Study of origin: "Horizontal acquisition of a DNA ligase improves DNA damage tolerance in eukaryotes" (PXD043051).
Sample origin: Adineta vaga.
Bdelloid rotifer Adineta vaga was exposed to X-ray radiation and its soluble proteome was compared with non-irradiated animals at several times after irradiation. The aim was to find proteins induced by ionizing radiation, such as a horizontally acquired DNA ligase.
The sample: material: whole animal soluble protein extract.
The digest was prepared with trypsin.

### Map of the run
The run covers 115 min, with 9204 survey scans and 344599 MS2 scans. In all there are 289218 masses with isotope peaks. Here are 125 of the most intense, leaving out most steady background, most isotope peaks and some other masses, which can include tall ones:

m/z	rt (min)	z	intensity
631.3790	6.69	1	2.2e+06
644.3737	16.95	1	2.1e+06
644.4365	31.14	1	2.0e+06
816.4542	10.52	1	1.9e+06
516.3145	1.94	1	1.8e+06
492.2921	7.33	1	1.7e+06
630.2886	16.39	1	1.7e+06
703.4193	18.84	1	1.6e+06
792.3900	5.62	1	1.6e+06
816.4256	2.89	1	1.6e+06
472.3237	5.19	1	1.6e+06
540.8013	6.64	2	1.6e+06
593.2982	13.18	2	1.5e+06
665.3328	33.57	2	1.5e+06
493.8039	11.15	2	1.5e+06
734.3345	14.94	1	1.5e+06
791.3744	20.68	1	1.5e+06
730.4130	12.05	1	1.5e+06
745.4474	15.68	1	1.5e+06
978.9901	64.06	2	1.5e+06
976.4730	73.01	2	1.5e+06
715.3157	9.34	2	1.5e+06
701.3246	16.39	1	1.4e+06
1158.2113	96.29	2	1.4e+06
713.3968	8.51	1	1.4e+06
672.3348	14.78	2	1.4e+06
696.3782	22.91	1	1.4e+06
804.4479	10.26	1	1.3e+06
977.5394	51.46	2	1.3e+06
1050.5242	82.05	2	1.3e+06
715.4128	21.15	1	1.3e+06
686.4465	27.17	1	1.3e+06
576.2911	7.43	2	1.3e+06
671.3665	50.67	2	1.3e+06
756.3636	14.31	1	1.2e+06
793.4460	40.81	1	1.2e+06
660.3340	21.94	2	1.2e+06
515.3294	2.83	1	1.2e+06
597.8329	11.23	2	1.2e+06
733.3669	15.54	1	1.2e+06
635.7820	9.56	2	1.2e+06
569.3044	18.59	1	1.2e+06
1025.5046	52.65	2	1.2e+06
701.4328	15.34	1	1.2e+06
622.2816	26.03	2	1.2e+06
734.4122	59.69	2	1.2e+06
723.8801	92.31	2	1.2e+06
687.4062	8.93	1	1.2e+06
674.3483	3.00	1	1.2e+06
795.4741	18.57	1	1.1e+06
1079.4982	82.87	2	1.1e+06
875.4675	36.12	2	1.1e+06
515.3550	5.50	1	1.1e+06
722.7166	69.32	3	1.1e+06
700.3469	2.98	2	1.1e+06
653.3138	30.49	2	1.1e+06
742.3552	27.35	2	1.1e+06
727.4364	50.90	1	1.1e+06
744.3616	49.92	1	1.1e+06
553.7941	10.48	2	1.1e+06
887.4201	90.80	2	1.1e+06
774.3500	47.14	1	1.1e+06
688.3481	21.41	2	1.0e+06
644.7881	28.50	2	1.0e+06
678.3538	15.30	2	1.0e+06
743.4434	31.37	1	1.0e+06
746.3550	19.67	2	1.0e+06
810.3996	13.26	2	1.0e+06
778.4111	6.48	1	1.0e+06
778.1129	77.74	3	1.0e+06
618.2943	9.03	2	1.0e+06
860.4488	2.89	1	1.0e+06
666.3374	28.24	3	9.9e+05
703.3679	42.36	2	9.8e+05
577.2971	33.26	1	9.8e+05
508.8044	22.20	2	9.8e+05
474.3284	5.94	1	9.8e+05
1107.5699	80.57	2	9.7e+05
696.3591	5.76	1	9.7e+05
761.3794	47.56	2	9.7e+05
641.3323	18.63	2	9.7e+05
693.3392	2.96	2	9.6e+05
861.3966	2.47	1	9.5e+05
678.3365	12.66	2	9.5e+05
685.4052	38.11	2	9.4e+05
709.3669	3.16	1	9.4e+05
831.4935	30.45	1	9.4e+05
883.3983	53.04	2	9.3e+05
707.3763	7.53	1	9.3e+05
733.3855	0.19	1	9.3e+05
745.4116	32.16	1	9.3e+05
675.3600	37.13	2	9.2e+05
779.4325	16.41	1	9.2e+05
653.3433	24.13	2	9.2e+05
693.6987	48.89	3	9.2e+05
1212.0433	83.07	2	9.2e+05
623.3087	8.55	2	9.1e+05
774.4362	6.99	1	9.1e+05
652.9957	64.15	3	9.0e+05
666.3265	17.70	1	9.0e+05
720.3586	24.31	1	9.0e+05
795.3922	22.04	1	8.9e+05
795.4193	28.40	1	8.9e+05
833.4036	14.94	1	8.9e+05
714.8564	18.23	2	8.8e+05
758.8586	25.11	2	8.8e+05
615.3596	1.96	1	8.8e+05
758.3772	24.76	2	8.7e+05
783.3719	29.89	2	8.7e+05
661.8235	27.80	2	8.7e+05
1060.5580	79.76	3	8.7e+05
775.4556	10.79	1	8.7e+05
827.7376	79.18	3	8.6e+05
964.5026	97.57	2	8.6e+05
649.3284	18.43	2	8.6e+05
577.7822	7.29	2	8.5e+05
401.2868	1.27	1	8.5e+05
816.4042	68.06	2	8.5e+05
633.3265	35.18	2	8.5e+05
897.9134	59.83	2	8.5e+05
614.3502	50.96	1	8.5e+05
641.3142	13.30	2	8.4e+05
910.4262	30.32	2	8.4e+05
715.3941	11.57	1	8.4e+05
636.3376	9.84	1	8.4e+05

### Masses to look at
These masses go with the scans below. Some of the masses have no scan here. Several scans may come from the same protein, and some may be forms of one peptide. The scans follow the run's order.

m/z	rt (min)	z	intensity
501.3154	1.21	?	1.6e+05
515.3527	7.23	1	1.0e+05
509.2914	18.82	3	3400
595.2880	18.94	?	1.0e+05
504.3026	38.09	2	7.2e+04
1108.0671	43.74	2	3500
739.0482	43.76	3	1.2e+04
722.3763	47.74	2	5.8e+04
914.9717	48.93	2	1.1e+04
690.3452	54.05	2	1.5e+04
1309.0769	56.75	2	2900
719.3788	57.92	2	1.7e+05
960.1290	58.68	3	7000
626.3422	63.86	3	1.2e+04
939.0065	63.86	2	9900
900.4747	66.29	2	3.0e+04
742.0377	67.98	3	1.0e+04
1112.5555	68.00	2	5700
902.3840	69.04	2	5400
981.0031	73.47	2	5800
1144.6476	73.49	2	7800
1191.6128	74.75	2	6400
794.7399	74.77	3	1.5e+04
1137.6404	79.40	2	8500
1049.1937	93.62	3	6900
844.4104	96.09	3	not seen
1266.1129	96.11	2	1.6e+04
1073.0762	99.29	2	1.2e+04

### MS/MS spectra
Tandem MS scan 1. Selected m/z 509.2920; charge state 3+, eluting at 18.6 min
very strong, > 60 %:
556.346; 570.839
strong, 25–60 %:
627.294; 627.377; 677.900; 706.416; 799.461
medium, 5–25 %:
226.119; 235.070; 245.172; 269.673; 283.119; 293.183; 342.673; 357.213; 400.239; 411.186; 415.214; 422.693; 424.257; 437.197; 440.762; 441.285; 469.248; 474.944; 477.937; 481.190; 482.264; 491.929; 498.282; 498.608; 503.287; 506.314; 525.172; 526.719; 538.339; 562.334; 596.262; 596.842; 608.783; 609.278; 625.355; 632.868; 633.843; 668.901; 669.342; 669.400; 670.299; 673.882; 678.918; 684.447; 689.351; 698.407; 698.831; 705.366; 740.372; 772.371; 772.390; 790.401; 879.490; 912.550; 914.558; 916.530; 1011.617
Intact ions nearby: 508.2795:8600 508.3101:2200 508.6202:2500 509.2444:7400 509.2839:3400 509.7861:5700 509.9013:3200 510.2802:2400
Peaks accounted for:
- 269.673: y5-H2O++
- 357.213: int LDK
- 400.239: y7++
- 441.285: y4-H2O+
- 503.287: parent-H2O+++
- 506.314: y9++
- 538.339: y5-H2O+
- 556.346: y5+
- 570.839: y10++
- 627.377: y11++
- 668.901: y12-H2O++
- 669.400: y12-H2O++ 13C
- 677.900: y12++
- 684.447: y6+
- 706.416: y13++
- 799.461: y7+
- 912.550: y8+
- 1011.617: y9+
Hits: {"NGTIEVLDKPSKPK": "99%"}
Source protein: Uncharacterized protein (XAT740_LOCUS32199, A0A815IDG6, Adineta ricciae)

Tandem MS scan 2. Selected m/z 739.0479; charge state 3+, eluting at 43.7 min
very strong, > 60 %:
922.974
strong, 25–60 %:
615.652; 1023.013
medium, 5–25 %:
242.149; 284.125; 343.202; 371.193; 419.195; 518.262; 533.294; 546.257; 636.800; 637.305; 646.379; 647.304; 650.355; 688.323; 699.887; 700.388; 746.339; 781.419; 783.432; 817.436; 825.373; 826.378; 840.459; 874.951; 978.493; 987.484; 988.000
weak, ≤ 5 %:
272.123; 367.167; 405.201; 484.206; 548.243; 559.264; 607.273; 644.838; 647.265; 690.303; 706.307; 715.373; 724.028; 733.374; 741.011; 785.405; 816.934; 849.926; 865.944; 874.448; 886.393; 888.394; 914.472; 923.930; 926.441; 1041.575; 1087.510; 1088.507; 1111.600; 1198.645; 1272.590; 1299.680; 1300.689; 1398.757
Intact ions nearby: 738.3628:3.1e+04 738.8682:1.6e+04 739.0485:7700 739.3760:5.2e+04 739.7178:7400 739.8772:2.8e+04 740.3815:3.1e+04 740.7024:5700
Peaks accounted for:
- 242.149: b3+
- 284.125: int PDA
- 371.193: b4+
- 405.201: y3+
- 533.294: y4+
- 546.257: int PDAYV
- 646.379: y5+
- 647.304: int PDAYVT
- 650.355: y12++
- 699.887: y13++
- 700.388: y13++ 13C
- 715.373: y20+++
- 733.374: parent-NH3+++
- 781.419: y14++
- 783.432: y6+
- 816.934: y15++
- 840.459: y7+
- 865.944: y16-NH3++
- 874.448: y16++
- 914.472: y17-NH3++
- 922.974: y17++
- 978.493: y18-H2O++
- 987.484: y18++
- 1023.013: y19++
- 1111.600: y10+
- 1198.645: y11+
- 1299.680: y12+
- 1300.689: y12+ 13C
- 1398.757: y13+
Hits: {"AVAEPDAYVTSASIGHLKEEK": "99%"}
Source protein: Uncharacterized protein (XAT740_LOCUS32199, A0A815IDG6, Adineta ricciae)

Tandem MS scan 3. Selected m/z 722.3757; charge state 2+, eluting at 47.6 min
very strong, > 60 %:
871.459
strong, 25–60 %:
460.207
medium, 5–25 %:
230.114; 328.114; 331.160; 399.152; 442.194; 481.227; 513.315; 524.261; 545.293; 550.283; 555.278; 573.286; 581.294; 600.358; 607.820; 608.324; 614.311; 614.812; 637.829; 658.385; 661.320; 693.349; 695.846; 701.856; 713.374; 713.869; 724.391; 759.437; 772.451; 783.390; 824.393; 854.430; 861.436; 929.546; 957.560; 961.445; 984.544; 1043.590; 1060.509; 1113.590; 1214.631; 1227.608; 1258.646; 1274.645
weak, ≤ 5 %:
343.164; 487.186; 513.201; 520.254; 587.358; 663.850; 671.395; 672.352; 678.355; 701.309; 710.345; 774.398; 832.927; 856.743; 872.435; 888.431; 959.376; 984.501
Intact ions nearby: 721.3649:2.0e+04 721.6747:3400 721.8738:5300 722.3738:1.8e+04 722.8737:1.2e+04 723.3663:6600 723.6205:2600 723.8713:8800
Peaks accounted for:
- 230.114: b2+
- 331.160: b3+
- 442.194: b4-H2O+
- 460.207: b4+
- 524.261: y3+
- 545.293: a5+
- 555.278: b5-H2O+
- 573.286: b5+
- 607.820: y9++
- 661.320: y4+
- 713.374: parent-H2O++
- 713.869: parent-NH3++
- 774.398: y5+
- 854.430: y6-NH3+
- 871.459: y6+
- 984.544: y7+
- 1113.590: y8+
- 1214.631: y9+
Hits: {"TQTEIPIHWYR": "99%"}
Source protein: Uncharacterized protein (XAT740_LOCUS32199, A0A815IDG6, Adineta ricciae)

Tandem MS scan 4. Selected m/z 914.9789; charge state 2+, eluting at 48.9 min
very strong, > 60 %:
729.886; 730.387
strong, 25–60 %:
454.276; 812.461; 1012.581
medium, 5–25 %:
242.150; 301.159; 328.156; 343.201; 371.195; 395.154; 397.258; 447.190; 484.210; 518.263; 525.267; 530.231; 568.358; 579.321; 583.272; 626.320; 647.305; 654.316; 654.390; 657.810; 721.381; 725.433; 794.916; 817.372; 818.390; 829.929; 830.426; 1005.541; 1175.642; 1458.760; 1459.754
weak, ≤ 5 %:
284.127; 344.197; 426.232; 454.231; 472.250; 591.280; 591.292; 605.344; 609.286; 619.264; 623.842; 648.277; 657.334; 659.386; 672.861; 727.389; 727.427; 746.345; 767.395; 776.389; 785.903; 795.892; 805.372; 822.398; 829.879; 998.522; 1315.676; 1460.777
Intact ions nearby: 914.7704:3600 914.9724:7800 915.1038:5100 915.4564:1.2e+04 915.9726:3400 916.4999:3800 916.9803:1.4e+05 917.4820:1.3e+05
Relative to scan 2, the neutral mass is about 386.18 Da lighter. The peaks in common include that scan's b3+ and b4+. Moved by the same mass: scan 2's y6+ to 397.258 (y3+ here), y7+ to 454.276 (y4+ here), y10+ to 725.433 (y7+ here), y11+ to 812.461 (y8+ here), y13+ to 1012.581 (y10+ here).
Peaks accounted for:
- 242.150: b3+
- 284.127: int PDA
- 371.195: b4+
- 397.258: y3+
- 447.190: int PDAY
- 454.276: y4+
- 579.321: y11-H2O++
- 583.272: b6+
- 623.842: y12++
- 647.305: int PDAYVT
- 654.316: b7+
- 654.390: y6+
- 721.381: y14-NH3++
- 725.433: y7+
- 729.886: y14++
- 730.387: y14++ 13C
- 776.389: b16-H2O++
- 785.903: y15-NH3++
- 812.461: y8+
- 817.372: b8+
- 829.929: y16++
- 830.426: y16++ 13C
- 1012.581: y10+
- 1175.642: y11+
- 1458.760: y14+
- 1459.754: y14+ 13C
Hits: {"AVAEPDAYVTSASIGHLK": "99%"}
Source protein: Uncharacterized protein (XAT740_LOCUS32199, A0A815IDG6, Adineta ricciae)

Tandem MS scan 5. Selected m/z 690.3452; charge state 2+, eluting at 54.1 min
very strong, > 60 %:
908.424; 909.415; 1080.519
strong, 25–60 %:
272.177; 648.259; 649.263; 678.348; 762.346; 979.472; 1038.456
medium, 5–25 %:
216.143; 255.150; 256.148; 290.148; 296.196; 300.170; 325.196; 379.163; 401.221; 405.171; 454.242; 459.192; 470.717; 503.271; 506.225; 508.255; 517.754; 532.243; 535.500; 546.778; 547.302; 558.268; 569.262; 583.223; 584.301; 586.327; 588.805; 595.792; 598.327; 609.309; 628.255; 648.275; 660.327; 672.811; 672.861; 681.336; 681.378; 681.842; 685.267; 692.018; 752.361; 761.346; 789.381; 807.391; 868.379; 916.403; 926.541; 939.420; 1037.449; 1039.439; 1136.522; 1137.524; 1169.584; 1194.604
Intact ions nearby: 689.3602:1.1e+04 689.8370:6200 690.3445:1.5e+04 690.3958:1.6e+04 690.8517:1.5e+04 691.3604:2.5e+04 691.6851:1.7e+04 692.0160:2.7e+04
Peaks accounted for:
- 272.177: a2+
- 300.170: b2+
- 401.221: b3+
- 454.242: b4-H2O+
- 532.243: y10-NH3++
- 660.327: y6-H2O+
- 678.348: y6+
- 681.336: parent-H2O++
- 681.842: parent-NH3++
- 789.381: y7-H2O+
- 807.391: y7+
- 908.424: y8+
- 979.472: y9+
- 1080.519: y10+
Hits: {"WITATEPFEGTK": "90%"}
Source protein: Uncharacterized protein (XAT740_LOCUS32199, A0A815IDG6, Adineta ricciae)

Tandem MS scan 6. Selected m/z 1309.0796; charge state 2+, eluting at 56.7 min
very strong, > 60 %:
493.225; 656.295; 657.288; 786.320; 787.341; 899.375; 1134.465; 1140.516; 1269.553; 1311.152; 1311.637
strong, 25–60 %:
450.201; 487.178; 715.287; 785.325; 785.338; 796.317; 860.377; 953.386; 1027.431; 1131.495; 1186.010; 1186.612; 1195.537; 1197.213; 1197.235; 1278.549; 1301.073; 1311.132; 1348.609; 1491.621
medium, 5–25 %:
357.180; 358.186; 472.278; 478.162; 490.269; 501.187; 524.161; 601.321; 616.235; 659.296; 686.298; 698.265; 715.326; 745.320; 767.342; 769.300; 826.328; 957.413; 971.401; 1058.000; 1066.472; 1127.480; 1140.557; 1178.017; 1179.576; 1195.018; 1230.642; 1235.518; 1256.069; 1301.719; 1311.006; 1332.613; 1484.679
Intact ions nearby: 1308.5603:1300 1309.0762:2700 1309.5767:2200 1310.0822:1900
Peaks accounted for:
- 357.180: b3+
- 450.201: int GQYT
- 487.178: int QEND
- 493.225: y5+
- 656.295: y6+
- 698.265: b6-NH3+
- 715.287: b6+
- 769.300: b7-NH3+
- 785.325: y7+
- 786.320: b7+
- 826.328: b8-NH3+
- 899.375: y8+
- 953.386: b9-H2O+
- 971.401: b9+
- 1027.431: y9+
- 1066.472: y19++
- 1134.465: b10+
- 1140.516: y10+
- 1186.010: y21-H2O++
- 1195.018: y21++
- 1235.518: b11+
- 1269.553: y11+
- 1348.609: b12+
Hits: {"EVQENDAGQYTLELQNEYGSDSK": "99%"}
Source protein: Uncharacterized protein (XAT740_LOCUS32199, A0A815IDG6, Adineta ricciae)

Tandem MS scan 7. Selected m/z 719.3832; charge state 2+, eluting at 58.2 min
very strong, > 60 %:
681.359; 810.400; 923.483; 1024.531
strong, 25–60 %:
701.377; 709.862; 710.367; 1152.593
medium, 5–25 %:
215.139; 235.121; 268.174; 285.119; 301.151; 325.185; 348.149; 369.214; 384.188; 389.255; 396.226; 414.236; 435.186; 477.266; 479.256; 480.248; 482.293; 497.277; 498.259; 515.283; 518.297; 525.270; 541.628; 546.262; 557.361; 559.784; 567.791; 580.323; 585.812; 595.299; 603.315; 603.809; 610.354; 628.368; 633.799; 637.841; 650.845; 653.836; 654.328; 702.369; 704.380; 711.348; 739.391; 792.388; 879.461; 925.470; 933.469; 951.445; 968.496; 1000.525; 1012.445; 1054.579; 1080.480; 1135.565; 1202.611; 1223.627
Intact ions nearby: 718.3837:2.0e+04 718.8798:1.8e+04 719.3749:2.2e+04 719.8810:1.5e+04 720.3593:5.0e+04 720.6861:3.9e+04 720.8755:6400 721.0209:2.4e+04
Peaks accounted for:
- 215.139: b2+
- 301.151: int TAQ
- 389.255: y3+
- 396.226: b4-H2O+
- 414.236: b4+
- 497.277: b5-H2O+
- 498.259: b5-NH3+
- 515.283: b5+
- 518.297: y4+
- 567.791: y9-H2O++
- 603.315: y10-H2O++
- 603.809: y10-NH3++
- 610.354: b6-H2O+
- 628.368: b6+
- 653.836: y11-H2O++
- 654.328: y11-NH3++
- 681.359: y5+
- 792.388: y6-H2O+
- 810.400: y6+
- 923.483: y7+
- 1024.531: y8+
- 1135.565: y9-NH3+
- 1152.593: y9+
- 1223.627: y10+
Hits: {"LTAQTLEYELTR": "99%"}
Source protein: Uncharacterized protein (XAT740_LOCUS32199, A0A815IDG6, Adineta ricciae)

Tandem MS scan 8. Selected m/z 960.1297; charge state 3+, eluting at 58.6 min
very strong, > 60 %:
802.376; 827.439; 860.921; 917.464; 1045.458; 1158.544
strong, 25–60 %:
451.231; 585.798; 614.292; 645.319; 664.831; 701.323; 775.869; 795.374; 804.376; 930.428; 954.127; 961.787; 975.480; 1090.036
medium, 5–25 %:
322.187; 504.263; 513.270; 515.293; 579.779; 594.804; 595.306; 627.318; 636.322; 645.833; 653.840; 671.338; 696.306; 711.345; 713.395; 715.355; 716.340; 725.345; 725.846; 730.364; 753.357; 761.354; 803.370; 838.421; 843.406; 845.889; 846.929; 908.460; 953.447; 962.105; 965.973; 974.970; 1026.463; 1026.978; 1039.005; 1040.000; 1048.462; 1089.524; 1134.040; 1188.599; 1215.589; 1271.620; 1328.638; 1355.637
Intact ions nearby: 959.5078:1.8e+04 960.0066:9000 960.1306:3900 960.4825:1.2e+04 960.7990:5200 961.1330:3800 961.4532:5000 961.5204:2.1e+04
Peaks accounted for:
- 322.187: y2+
- 451.231: y3+
- 504.263: b10-H2O++
- 513.270: b10++
- 515.293: b5+
- 579.779: y9++
- 585.798: b11-H2O++
- 594.804: b11++
- 614.292: y4+
- 627.318: y10-H2O++
- 636.322: y10++
- 645.319: b12++
- 664.831: y11++
- 701.323: y5+
- 713.395: b7+
- 715.355: y12++
- 716.340: b13-H2O++
- 725.345: b13++
- 775.869: b14++
- 795.374: y13++
- 802.376: y6+
- 804.376: b15++
- 827.439: b8+
- 845.889: y14++
- 860.921: b16++
- 908.460: b17-H2O++
- 917.464: b17++
- 930.428: y7+
- 954.127: parent-H2O+++
- 965.973: b18-H2O++
- 974.970: b18++
- 975.480: b18++ 13C
- 1026.463: y17++
- 1039.005: b19++
- 1045.458: y8+
- 1089.524: b20++
- 1158.544: y9+
- 1188.599: b11+
- 1271.620: y10+
- 1328.638: y11+
Hits: {"VASTRPTNPTYTC(+57.02)TGLLDQTSYEFR": "99%"}
Source protein: Uncharacterized protein (XAT740_LOCUS32199, A0A815IDG6, Adineta ricciae)

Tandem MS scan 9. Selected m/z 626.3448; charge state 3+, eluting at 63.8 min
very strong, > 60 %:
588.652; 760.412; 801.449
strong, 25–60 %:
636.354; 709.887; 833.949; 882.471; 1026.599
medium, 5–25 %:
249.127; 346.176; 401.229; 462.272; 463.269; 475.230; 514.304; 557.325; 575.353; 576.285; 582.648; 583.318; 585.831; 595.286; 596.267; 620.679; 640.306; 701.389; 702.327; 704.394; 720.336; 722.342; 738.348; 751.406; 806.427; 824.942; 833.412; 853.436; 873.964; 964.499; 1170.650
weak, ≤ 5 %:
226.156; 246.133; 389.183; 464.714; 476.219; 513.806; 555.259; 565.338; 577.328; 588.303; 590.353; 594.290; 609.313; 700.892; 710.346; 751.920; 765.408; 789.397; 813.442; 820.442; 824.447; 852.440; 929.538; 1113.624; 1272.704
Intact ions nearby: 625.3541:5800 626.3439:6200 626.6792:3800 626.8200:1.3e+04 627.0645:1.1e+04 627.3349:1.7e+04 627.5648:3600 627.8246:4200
Peaks accounted for:
- 226.156: int PK
- 346.176: int PFT
- 401.229: y7++
- 462.272: y4+
- 513.806: y9++
- 557.325: y10++
- 565.338: int PKPEL
- 575.353: y5+
- 585.831: y11++
- 588.652: y16+++
- 620.679: parent-NH3+++
- 636.354: y12++
- 700.892: y13-H2O++
- 701.389: y13-H2O++ 13C
- 704.394: y6+
- 709.887: y13++
- 751.406: y14-H2O++
- 760.412: y14++
- 801.449: y7+
- 824.942: y15-H2O++
- 833.412: b8-H2O+
- 833.949: y15++
- 873.964: y16-NH3++
- 882.471: y16++
- 929.538: y8+
- 1026.599: y9+
- 1113.624: y10+
- 1170.650: y11+
Hits: {"IPFTFTGSPKPELSISR": "99%"}
Source protein: Uncharacterized protein (XAT740_LOCUS32199, A0A815IDG6, Adineta ricciae)

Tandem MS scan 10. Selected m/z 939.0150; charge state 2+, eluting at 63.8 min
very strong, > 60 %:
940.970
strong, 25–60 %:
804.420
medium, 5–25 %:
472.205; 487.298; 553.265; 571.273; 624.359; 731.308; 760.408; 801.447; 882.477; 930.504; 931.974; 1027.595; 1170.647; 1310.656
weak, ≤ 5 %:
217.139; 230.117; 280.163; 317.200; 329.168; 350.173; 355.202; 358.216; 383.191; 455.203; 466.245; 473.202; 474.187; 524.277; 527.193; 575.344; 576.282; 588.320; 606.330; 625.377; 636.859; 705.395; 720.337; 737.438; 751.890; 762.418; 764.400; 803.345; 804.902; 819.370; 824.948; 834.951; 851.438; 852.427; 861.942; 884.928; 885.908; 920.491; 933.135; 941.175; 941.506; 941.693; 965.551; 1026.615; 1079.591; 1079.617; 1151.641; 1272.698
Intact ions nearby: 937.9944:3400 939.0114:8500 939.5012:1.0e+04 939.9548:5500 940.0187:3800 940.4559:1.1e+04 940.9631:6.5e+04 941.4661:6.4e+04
Same neutral mass as scan 9, in a different charge state and at about the same time. Recurring here: that scan's y5+, y7+, y9+, y11+, y14++ and y16++.
Peaks accounted for:
- 358.216: b3+
- 575.344: y5+
- 588.320: b5-H2O+
- 606.330: b5+
- 751.890: b14++
- 760.408: y14++
- 764.400: b7+
- 801.447: y7+
- 824.948: y15-H2O++
- 851.438: b8+
- 882.477: y16++
- 930.504: parent-NH3++
- 1026.615: y9+
- 1170.647: y11+
Hits: {"IPFTFTGSPKPELSISR": "99%"}
Source protein: Uncharacterized protein (XAT740_LOCUS32199, A0A815IDG6, Adineta ricciae)

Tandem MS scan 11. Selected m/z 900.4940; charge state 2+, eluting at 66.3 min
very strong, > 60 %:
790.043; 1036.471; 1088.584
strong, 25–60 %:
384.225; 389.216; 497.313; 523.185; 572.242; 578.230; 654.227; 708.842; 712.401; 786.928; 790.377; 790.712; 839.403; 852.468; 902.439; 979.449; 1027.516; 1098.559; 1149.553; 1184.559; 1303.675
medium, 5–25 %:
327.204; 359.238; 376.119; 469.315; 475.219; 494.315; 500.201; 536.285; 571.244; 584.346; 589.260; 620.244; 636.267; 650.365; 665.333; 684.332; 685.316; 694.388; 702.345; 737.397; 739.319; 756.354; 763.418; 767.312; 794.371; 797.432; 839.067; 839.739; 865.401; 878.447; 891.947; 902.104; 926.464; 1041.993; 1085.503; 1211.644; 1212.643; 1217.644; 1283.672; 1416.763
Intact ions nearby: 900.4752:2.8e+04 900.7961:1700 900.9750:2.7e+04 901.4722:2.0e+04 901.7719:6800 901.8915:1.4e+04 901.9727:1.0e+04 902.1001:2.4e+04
Peaks accounted for:
- 327.204: b3+
- 384.225: b4+
- 469.315: a5+
- 497.313: b5+
- 536.285: y10-NH3++
- 584.346: b6+
- 694.388: b7-H2O+
- 712.401: b7+
- 737.397: y14++
- 763.418: y7+
- 786.928: y15++
- 878.447: y8+
- 1088.584: y10+
- 1303.675: y12+
- 1416.763: y13+
Hits: {"NIVGLSQPLDSESVTLK": "99%"}
Source protein: Uncharacterized protein (XAT740_LOCUS32199, A0A815IDG6, Adineta ricciae)

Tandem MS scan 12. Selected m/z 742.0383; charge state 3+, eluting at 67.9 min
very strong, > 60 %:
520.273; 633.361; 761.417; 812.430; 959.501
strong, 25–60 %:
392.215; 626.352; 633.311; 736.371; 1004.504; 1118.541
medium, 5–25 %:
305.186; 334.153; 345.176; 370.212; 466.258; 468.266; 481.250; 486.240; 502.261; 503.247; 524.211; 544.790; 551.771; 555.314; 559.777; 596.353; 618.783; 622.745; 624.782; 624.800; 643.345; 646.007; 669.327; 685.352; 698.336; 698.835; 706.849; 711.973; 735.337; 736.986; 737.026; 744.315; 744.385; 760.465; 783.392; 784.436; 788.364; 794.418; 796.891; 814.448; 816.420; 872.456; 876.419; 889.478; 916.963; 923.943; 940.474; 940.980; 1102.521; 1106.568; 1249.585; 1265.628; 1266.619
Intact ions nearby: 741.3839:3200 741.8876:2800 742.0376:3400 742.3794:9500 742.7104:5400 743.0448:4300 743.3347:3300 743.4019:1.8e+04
Peaks accounted for:
- 305.186: y3+
- 334.153: int WF
- 345.176: b3+
- 370.212: int QQI
- 392.215: y4+
- 502.261: y5-H2O+
- 503.247: y5-NH3+
- 520.273: y5+
- 555.314: b5+
- 559.777: y10++
- 624.800: y11-NH3++
- 626.352: b6+
- 633.311: y11++
- 633.361: y6+
- 698.336: y12-NH3++
- 698.835: y12-NH3++ 13C
- 706.849: y12++
- 736.371: parent-NH3+++
- 744.385: y7-NH3+
- 761.417: y7+
- 784.436: a7+
- 794.418: b7-H2O+
- 812.430: b7+
- 872.456: y8-NH3+
- 889.478: y8+
- 916.963: b15++
- 940.474: y16++
- 940.980: y16++ 13C
- 959.501: b8+
- 1004.504: y9+
- 1106.568: b9+
- 1118.541: y10+
Hits: {"TDKPIAWFFNDQQIQSGTK": "99%"}
Source protein: Uncharacterized protein (XAT740_LOCUS32199, A0A815IDG6, Adineta ricciae)

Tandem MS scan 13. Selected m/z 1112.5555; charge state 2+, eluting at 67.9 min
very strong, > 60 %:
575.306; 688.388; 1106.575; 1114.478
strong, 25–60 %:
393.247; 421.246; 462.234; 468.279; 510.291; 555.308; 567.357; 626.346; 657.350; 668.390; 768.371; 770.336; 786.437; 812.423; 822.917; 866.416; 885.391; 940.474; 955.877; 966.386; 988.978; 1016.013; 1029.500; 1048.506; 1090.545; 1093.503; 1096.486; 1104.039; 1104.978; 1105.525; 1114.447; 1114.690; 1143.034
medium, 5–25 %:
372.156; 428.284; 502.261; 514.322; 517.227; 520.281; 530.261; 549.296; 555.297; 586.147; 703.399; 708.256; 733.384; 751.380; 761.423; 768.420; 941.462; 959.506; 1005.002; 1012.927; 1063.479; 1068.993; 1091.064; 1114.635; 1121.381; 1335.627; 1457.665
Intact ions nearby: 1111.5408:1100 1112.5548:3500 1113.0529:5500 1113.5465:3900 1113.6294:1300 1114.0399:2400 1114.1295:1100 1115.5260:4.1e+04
Same neutral mass as scan 12, at another charge and at about the same time. Shared peaks include that scan's b5+, b6+, b7+, b8+, b9+, y5+, y7+ and y16++.
Peaks accounted for:
- 502.261: y5-H2O+
- 520.281: y5+
- 555.308: b5+
- 626.346: b6+
- 761.423: y7+
- 812.423: b7+
- 940.474: y16++
- 959.506: b8+
- 988.978: b17++
- 1104.039: parent-NH3++
- 1106.575: b9+
- 1335.627: b11+
Hits: {"TDKPIAWFFNDQQIQSGTK": "99%"}
Source protein: Uncharacterized protein (XAT740_LOCUS32199, A0A815IDG6, Adineta ricciae)

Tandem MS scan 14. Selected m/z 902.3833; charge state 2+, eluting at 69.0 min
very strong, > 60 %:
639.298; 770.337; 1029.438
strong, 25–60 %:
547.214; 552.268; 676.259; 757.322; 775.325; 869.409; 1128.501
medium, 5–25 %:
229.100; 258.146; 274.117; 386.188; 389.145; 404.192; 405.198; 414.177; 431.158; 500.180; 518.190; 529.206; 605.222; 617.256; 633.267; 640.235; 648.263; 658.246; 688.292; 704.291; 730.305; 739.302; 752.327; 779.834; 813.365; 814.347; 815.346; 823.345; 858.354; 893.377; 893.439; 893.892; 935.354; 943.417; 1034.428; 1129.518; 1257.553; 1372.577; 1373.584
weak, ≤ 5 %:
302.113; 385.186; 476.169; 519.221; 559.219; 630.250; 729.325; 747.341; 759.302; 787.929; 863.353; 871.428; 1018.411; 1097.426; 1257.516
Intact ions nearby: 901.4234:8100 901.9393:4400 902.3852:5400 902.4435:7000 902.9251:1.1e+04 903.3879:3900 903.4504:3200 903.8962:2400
Peaks accounted for: no assignments
Hits: unidentified

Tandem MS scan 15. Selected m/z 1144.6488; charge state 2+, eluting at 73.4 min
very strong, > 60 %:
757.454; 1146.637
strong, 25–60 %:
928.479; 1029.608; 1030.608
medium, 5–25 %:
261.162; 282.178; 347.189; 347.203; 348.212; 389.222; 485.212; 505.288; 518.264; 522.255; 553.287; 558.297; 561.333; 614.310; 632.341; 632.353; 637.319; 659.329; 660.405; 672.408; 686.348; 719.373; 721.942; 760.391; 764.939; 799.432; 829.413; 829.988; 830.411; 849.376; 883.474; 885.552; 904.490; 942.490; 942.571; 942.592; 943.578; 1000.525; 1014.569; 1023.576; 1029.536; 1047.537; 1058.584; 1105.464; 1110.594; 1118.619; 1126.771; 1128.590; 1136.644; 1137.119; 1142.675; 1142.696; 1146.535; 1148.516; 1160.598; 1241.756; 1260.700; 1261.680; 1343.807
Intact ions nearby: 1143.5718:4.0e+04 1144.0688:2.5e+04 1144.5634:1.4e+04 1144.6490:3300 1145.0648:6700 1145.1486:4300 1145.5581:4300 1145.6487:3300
Peaks accounted for: no assignments
Hits: no confident match

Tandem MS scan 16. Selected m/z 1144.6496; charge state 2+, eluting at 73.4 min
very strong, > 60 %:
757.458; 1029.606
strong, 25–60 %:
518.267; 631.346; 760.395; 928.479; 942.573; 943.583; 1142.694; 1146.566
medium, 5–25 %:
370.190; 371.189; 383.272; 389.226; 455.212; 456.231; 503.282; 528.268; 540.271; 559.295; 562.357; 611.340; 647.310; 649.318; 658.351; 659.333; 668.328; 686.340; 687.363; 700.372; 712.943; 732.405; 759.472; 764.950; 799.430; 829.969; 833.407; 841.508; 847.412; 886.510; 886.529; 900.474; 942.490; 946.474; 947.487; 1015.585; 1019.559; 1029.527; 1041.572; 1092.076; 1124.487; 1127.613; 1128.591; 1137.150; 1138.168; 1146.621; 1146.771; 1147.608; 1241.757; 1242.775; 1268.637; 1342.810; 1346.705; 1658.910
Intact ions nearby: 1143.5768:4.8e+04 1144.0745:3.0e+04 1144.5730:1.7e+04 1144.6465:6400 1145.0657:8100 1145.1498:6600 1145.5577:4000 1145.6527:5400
Peaks accounted for: no assignments
Hits: unidentified

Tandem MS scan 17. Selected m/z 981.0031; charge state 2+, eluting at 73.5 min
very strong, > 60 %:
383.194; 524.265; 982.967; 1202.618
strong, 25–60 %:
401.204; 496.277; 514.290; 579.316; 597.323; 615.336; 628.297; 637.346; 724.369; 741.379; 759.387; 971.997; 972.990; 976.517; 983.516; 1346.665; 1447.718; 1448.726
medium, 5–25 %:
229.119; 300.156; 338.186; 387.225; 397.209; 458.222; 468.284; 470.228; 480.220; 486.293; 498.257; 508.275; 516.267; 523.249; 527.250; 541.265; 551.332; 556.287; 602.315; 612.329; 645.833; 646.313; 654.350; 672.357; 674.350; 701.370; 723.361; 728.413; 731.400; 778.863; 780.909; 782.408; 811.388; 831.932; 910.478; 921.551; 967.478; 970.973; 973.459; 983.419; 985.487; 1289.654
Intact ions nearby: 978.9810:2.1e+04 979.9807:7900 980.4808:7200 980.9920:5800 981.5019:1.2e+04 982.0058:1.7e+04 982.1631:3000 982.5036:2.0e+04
Peaks accounted for:
- 229.119: b2+
- 300.156: b3+
- 338.186: y2+
- 383.194: b4-H2O+
- 387.225: int ATIT
- 401.204: b4+
- 486.293: a5+
- 496.277: b5-H2O+
- 514.290: b5+
- 524.265: y3+
- 597.323: b6-H2O+
- 615.336: b6+
- 637.346: y4+
- 654.350: b7-H2O+
- 672.357: b7+
- 724.369: y12++
- 741.379: b8-H2O+
- 759.387: b8+
- 780.909: y13++
- 967.478: b10-H2O+
- 971.997: parent-H2O++
- 976.517: y7+
- 985.487: b10+
- 1202.618: y9+
- 1289.654: y10+
- 1346.665: y11+
- 1447.718: y12+
- 1448.726: y12+ 13C
Hits: {"VEATITGSPEPE(+14.02)VIWYR": "85%", "something else": "15%"}
Source protein: Uncharacterized protein (XAT740_LOCUS32199, A0A815IDG6, Adineta ricciae)

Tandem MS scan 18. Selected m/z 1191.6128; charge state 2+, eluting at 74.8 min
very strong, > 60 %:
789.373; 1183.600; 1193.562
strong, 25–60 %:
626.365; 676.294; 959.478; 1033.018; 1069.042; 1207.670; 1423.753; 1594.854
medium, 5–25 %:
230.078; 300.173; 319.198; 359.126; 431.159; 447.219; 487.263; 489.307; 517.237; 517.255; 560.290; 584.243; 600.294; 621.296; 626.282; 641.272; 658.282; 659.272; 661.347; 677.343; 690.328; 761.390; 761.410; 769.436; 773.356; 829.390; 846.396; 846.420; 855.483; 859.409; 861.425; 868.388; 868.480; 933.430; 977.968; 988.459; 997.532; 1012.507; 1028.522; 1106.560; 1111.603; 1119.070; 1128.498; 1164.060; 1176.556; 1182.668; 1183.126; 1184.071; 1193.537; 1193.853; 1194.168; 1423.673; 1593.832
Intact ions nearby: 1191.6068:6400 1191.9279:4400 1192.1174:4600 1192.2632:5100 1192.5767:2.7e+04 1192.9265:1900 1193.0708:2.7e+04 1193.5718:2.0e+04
Peaks accounted for:
- 300.173: b3-H2O+
- 319.198: y3+
- 447.219: b4+
- 489.307: y5+
- 626.365: y6+
- 658.282: b6-H2O+
- 659.272: b6-NH3+
- 676.294: b6+
- 789.373: b7+
- 846.396: b8+
- 868.480: y8+
- 959.478: b9+
- 997.532: y9+
- 1028.522: b10-H2O+
- 1033.018: y19++
- 1207.670: y11+
- 1423.753: y13+
- 1593.832: y15+
Hits: {"VFAENDIGISEPLELEHAVTAK": "99%"}
Source protein: Uncharacterized protein (XAT740_LOCUS32199, A0A815IDG6, Adineta ricciae)

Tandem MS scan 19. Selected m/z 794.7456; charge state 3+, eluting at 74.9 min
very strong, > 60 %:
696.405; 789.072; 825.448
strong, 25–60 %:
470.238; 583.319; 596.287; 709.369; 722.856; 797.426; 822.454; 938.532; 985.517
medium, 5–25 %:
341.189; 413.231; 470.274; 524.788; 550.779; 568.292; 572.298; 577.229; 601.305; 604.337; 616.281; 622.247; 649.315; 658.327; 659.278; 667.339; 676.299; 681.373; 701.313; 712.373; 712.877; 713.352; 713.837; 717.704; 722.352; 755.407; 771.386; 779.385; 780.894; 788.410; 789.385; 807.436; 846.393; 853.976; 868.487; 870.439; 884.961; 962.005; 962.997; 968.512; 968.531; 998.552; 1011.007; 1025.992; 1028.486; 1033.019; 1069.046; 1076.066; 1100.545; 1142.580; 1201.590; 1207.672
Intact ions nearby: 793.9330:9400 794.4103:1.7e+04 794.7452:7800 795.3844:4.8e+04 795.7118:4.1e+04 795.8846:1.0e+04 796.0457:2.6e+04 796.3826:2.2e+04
The same neutral mass as scan 18, in a different charge state and at about the same time. Recurring here: scan 18's b6+, b7+, b8+, y8+, y11+ and y19++.
Peaks accounted for:
- 604.337: y11++
- 659.278: b6-NH3+
- 676.299: b6+
- 712.373: y13++
- 712.877: y13++ 13C
- 755.407: y7+
- 788.410: y15-H2O++
- 789.072: parent-NH3+++
- 789.385: b7+
- 797.426: y15++
- 846.393: b8+
- 853.976: y16++
- 868.487: y8+
- 968.512: y18++
- 1028.486: b10-H2O+
- 1033.019: y19++
- 1207.672: y11+
Hits: {"VFAENDIGISEPLELEHAVTAK": "90%"}
Source protein: Uncharacterized protein (XAT740_LOCUS32199, A0A815IDG6, Adineta ricciae)

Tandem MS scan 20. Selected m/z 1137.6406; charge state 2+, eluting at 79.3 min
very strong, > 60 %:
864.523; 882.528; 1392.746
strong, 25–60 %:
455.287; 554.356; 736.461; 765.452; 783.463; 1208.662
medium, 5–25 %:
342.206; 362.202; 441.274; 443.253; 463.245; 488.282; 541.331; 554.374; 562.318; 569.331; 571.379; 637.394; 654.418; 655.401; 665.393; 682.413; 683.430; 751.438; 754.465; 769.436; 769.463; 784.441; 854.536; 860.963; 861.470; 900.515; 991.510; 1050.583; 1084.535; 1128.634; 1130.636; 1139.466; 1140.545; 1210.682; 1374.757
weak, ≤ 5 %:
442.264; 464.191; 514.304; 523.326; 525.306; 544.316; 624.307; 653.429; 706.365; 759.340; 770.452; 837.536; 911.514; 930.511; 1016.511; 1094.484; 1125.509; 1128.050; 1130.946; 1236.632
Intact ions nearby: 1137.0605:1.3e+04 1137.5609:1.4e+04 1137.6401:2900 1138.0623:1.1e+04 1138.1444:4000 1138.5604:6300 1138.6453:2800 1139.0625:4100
Peaks accounted for:
- 342.206: b3+
- 362.202: y4+
- 442.264: int LVQT
- 455.287: b4+
- 463.245: y5+
- 554.356: b5+
- 562.318: y6+
- 654.418: a6+
- 665.393: b6-NH3+
- 682.413: b6+
- 765.452: b7-H2O+
- 783.463: b7+
- 854.536: a8+
- 860.963: y18++
- 861.470: y18++ 13C
- 864.523: b8-H2O+
- 882.528: b8+
- 900.515: y9+
- 1128.634: parent-H2O++
- 1208.662: y13+
- 1374.757: b14+
- 1392.746: y15+
Hits: {"LDILVQTVPSPPGGPLQVTASGK": "99%"}
Source protein: Uncharacterized protein (XAT740_LOCUS32199, A0A815IDG6, Adineta ricciae)

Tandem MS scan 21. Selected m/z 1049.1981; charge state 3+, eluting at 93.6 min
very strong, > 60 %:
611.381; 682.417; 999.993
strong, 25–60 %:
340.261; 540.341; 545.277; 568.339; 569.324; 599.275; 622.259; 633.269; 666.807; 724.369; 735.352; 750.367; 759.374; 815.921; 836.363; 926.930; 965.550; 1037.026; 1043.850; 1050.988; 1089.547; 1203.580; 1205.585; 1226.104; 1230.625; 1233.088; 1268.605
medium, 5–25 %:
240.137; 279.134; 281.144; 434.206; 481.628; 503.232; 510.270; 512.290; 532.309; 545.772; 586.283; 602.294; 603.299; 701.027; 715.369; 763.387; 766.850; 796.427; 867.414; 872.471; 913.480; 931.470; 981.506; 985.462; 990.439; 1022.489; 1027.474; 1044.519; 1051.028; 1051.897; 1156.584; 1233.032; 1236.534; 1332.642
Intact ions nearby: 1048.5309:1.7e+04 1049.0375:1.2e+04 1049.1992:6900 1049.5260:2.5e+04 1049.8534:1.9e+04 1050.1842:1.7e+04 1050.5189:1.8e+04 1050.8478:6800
Peaks accounted for: no assignments
Hits: none found

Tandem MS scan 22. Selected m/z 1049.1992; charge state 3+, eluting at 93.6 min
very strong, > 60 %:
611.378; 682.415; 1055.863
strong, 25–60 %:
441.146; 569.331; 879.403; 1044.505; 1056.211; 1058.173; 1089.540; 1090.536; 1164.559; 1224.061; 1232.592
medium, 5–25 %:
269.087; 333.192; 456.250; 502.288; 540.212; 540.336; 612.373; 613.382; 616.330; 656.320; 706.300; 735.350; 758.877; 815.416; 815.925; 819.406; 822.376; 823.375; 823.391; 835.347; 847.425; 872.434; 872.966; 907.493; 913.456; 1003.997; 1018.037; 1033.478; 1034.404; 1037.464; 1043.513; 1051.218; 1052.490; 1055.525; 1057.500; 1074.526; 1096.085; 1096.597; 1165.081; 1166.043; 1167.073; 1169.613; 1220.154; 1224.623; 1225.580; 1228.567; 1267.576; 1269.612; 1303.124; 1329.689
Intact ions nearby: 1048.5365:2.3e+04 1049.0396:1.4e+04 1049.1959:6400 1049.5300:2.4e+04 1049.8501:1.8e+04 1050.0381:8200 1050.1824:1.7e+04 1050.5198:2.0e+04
Peaks accounted for:
- 333.192: y3+
- 540.336: b5+
- 611.378: b6+
- 682.415: b7+
- 735.350: y6+
- 758.877: y14++
- 815.416: y15++
- 815.925: y15++ 13C
- 822.376: y7+
- 879.403: y8+
- 1043.513: parent-NH3+++
- 1089.540: y10+
- 1224.061: y23-NH3++
- 1232.592: y23++
Hits: {"LVIAE(+14.02)AAPTDAGTYELIAENPLGSIEC(+57.02)SAR": "35%", "something else": "65%"}
Source protein: Uncharacterized protein (XAT740_LOCUS32199, A0A815IDG6, Adineta ricciae), if the peptide is right

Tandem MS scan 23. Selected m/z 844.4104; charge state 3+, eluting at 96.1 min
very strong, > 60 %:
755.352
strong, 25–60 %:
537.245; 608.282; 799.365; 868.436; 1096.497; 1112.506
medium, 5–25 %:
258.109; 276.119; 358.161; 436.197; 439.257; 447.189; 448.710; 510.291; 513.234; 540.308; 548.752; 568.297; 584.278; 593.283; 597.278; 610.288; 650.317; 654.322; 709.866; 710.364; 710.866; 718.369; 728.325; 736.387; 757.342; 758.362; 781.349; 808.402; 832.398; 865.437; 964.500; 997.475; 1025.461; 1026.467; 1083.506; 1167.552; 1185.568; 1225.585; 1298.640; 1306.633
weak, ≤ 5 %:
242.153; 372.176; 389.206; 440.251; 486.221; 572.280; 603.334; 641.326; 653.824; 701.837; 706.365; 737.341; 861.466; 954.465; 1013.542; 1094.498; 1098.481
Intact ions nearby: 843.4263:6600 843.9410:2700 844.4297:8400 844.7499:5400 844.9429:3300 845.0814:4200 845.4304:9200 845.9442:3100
Peaks accounted for:
- 358.161: int IDE
- 436.197: y3+
- 439.257: int PLID
- 447.189: b4+
- 537.245: y4+
- 568.297: int PLIDE
- 608.282: y5+
- 718.369: y12++
- 728.325: b7+
- 737.341: y6-H2O+
- 755.352: y6+
- 781.349: b8-H2O+
- 799.365: b8+
- 868.436: y7+
- 997.475: y8+
- 1025.461: b10+
- 1094.498: y9-H2O+
- 1096.497: b11+
- 1112.506: y9+
- 1225.585: y10+
- 1306.633: b13+
Hits: {"SPFDPPSAPEAPLIDEIFATTC(+57.02)R": "95%"}
Source protein: Uncharacterized protein (XAT740_LOCUS32199, A0A815IDG6, Adineta ricciae)

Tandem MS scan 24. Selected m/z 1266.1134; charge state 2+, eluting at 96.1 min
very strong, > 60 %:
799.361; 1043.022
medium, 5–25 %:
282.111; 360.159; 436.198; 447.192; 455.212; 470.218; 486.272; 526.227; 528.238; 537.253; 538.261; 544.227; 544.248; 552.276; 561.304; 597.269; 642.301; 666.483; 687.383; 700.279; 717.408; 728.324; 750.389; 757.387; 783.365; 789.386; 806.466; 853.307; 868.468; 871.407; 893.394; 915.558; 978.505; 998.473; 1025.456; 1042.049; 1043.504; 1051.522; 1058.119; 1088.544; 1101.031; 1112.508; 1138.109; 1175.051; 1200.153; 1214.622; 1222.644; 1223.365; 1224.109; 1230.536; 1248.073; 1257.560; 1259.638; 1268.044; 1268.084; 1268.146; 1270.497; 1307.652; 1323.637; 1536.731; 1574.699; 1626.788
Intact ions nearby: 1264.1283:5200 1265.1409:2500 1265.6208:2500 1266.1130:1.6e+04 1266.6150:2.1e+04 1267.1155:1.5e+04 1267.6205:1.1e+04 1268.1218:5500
The same neutral mass as scan 23, at another charge and at about the same time. Shared peaks include that scan's b4+, b7+, b8+, b10+, y3+, y4+ and y9+.
Peaks accounted for:
- 360.159: int PFD
- 436.198: y3+
- 447.192: b4+
- 526.227: b5-H2O+
- 537.253: y4+
- 544.248: b5+
- 728.324: b7+
- 799.361: b8+
- 1025.456: b10+
- 1043.022: y19++
- 1112.508: y9+
Hits: {"SPFDPPSAPEAPLIDEIFATTC(+57.02)R": "90%"}
Source protein: Uncharacterized protein (XAT740_LOCUS32199, A0A815IDG6, Adineta ricciae)

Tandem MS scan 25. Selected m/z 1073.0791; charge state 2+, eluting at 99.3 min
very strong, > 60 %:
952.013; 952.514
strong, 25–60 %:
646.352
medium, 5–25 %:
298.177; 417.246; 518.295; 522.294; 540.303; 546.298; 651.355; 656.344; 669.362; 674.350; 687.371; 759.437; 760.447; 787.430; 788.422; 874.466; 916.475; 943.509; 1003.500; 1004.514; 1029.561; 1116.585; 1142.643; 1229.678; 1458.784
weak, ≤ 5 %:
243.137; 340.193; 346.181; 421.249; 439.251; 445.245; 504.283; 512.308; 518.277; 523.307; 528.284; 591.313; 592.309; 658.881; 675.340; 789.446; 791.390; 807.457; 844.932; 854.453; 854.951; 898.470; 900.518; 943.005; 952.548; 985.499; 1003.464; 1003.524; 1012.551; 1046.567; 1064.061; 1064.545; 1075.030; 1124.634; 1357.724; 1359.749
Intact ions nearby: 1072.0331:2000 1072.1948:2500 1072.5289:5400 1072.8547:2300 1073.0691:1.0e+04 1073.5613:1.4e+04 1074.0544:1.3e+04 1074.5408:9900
Peaks accounted for:
- 243.137: b2+
- 298.177: int PVT
- 417.246: y3+
- 421.249: b4-H2O+
- 439.251: b4+
- 445.245: int PVTF
- 512.308: a5+
- 518.295: y4+
- 522.294: b5-H2O+
- 540.303: b5+
- 646.352: y5+
- 669.362: b6-H2O+
- 674.350: int PVTFTQ
- 687.371: b6+
- 759.437: y6+
- 788.422: b7+
- 874.466: y7+
- 898.470: b8-H2O+
- 916.475: b8+
- 943.005: y16-H2O++
- 943.509: y16-NH3++
- 952.013: y16++
- 952.514: y16++ 13C
- 985.499: y8-H2O+
- 1003.500: y8+
- 1012.551: b9-NH3+
- 1029.561: b9+
- 1064.061: parent-H2O++
- 1116.585: y9+
- 1124.634: b10-H2O+
- 1142.643: b10+
- 1229.678: y10+
- 1357.724: y11+
- 1458.784: y12+
Hits: {"EIPVTFTQLLEDIQTIER": "99%"}
Source protein: Uncharacterized protein (XAT740_LOCUS32199, A0A815IDG6, Adineta ricciae)

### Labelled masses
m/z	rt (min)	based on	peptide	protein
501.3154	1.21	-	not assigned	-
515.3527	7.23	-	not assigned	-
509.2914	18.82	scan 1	NGTIEVLDKPSKPK	Uncharacterized protein (A0A815IDG6)
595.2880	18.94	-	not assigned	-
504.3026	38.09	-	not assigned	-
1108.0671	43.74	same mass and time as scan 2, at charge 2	AVAEPDAYVTSASIGHLKEEK	Uncharacterized protein (A0A815IDG6)
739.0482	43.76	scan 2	AVAEPDAYVTSASIGHLKEEK	Uncharacterized protein (A0A815IDG6)
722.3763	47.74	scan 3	TQTEIPIHWYR	Uncharacterized protein (A0A815IDG6)
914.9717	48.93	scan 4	AVAEPDAYVTSASIGHLK	Uncharacterized protein (A0A815IDG6)
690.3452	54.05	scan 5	WITATEPFEGTK	Uncharacterized protein (A0A815IDG6)
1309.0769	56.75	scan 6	EVQENDAGQYTLELQNEYGSDSK	Uncharacterized protein (A0A815IDG6)
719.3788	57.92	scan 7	LTAQTLEYELTR	Uncharacterized protein (A0A815IDG6)
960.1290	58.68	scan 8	VASTRPTNPTYTC(+57.02)TGLLDQTSYEFR	Uncharacterized protein (A0A815IDG6)
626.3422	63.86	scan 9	IPFTFTGSPKPELSISR	Uncharacterized protein (A0A815IDG6)
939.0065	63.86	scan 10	IPFTFTGSPKPELSISR	Uncharacterized protein (A0A815IDG6)
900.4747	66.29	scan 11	NIVGLSQPLDSESVTLK	Uncharacterized protein (A0A815IDG6)
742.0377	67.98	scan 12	TDKPIAWFFNDQQIQSGTK	Uncharacterized protein (A0A815IDG6)
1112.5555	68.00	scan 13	TDKPIAWFFNDQQIQSGTK	Uncharacterized protein (A0A815IDG6)
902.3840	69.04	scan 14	not assigned	-
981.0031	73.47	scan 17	VEATITGSPEPE(+14.02)VIWYR	Uncharacterized protein (A0A815IDG6)
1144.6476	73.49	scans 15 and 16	not assigned	-
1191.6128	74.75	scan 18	VFAENDIGISEPLELEHAVTAK	Uncharacterized protein (A0A815IDG6)
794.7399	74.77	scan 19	VFAENDIGISEPLELEHAVTAK	Uncharacterized protein (A0A815IDG6)
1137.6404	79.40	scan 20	LDILVQTVPSPPGGPLQVTASGK	Uncharacterized protein (A0A815IDG6)
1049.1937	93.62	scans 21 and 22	LVIAE(+14.02)AAPTDAGTYELIAENPLGSIEC(+57.02)SAR (only a guess)	Uncharacterized protein (A0A815IDG6), if the peptide is right
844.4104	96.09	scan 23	SPFDPPSAPEAPLIDEIFATTC(+57.02)R	Uncharacterized protein (A0A815IDG6)
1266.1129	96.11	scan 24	SPFDPPSAPEAPLIDEIFATTC(+57.02)R	Uncharacterized protein (A0A815IDG6)
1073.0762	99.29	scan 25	EIPVTFTQLLEDIQTIER	Uncharacterized protein (A0A815IDG6)

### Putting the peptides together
- Scans 1, 2, 3, 4, 5, 6, 7, 8, 9, 10, 11, 12, 13, 17, 18, 19, 20, 23, 24 and 25: 16 peptides of Uncharacterized protein (XAT740_LOCUS32199, A0A815IDG6, Adineta ricciae). These scans cover residues 3305-3322, 3339-3349, 3434-3452, 3767-3780, 3873-3895, 4027-4038, 4316-4327, 4586-4602, 4629-4651, 4683-4699, 4747-4769, 4805-4851, 4936-4952 and 5010-5030 of its 5038 residues. Scan 22 may belong here too.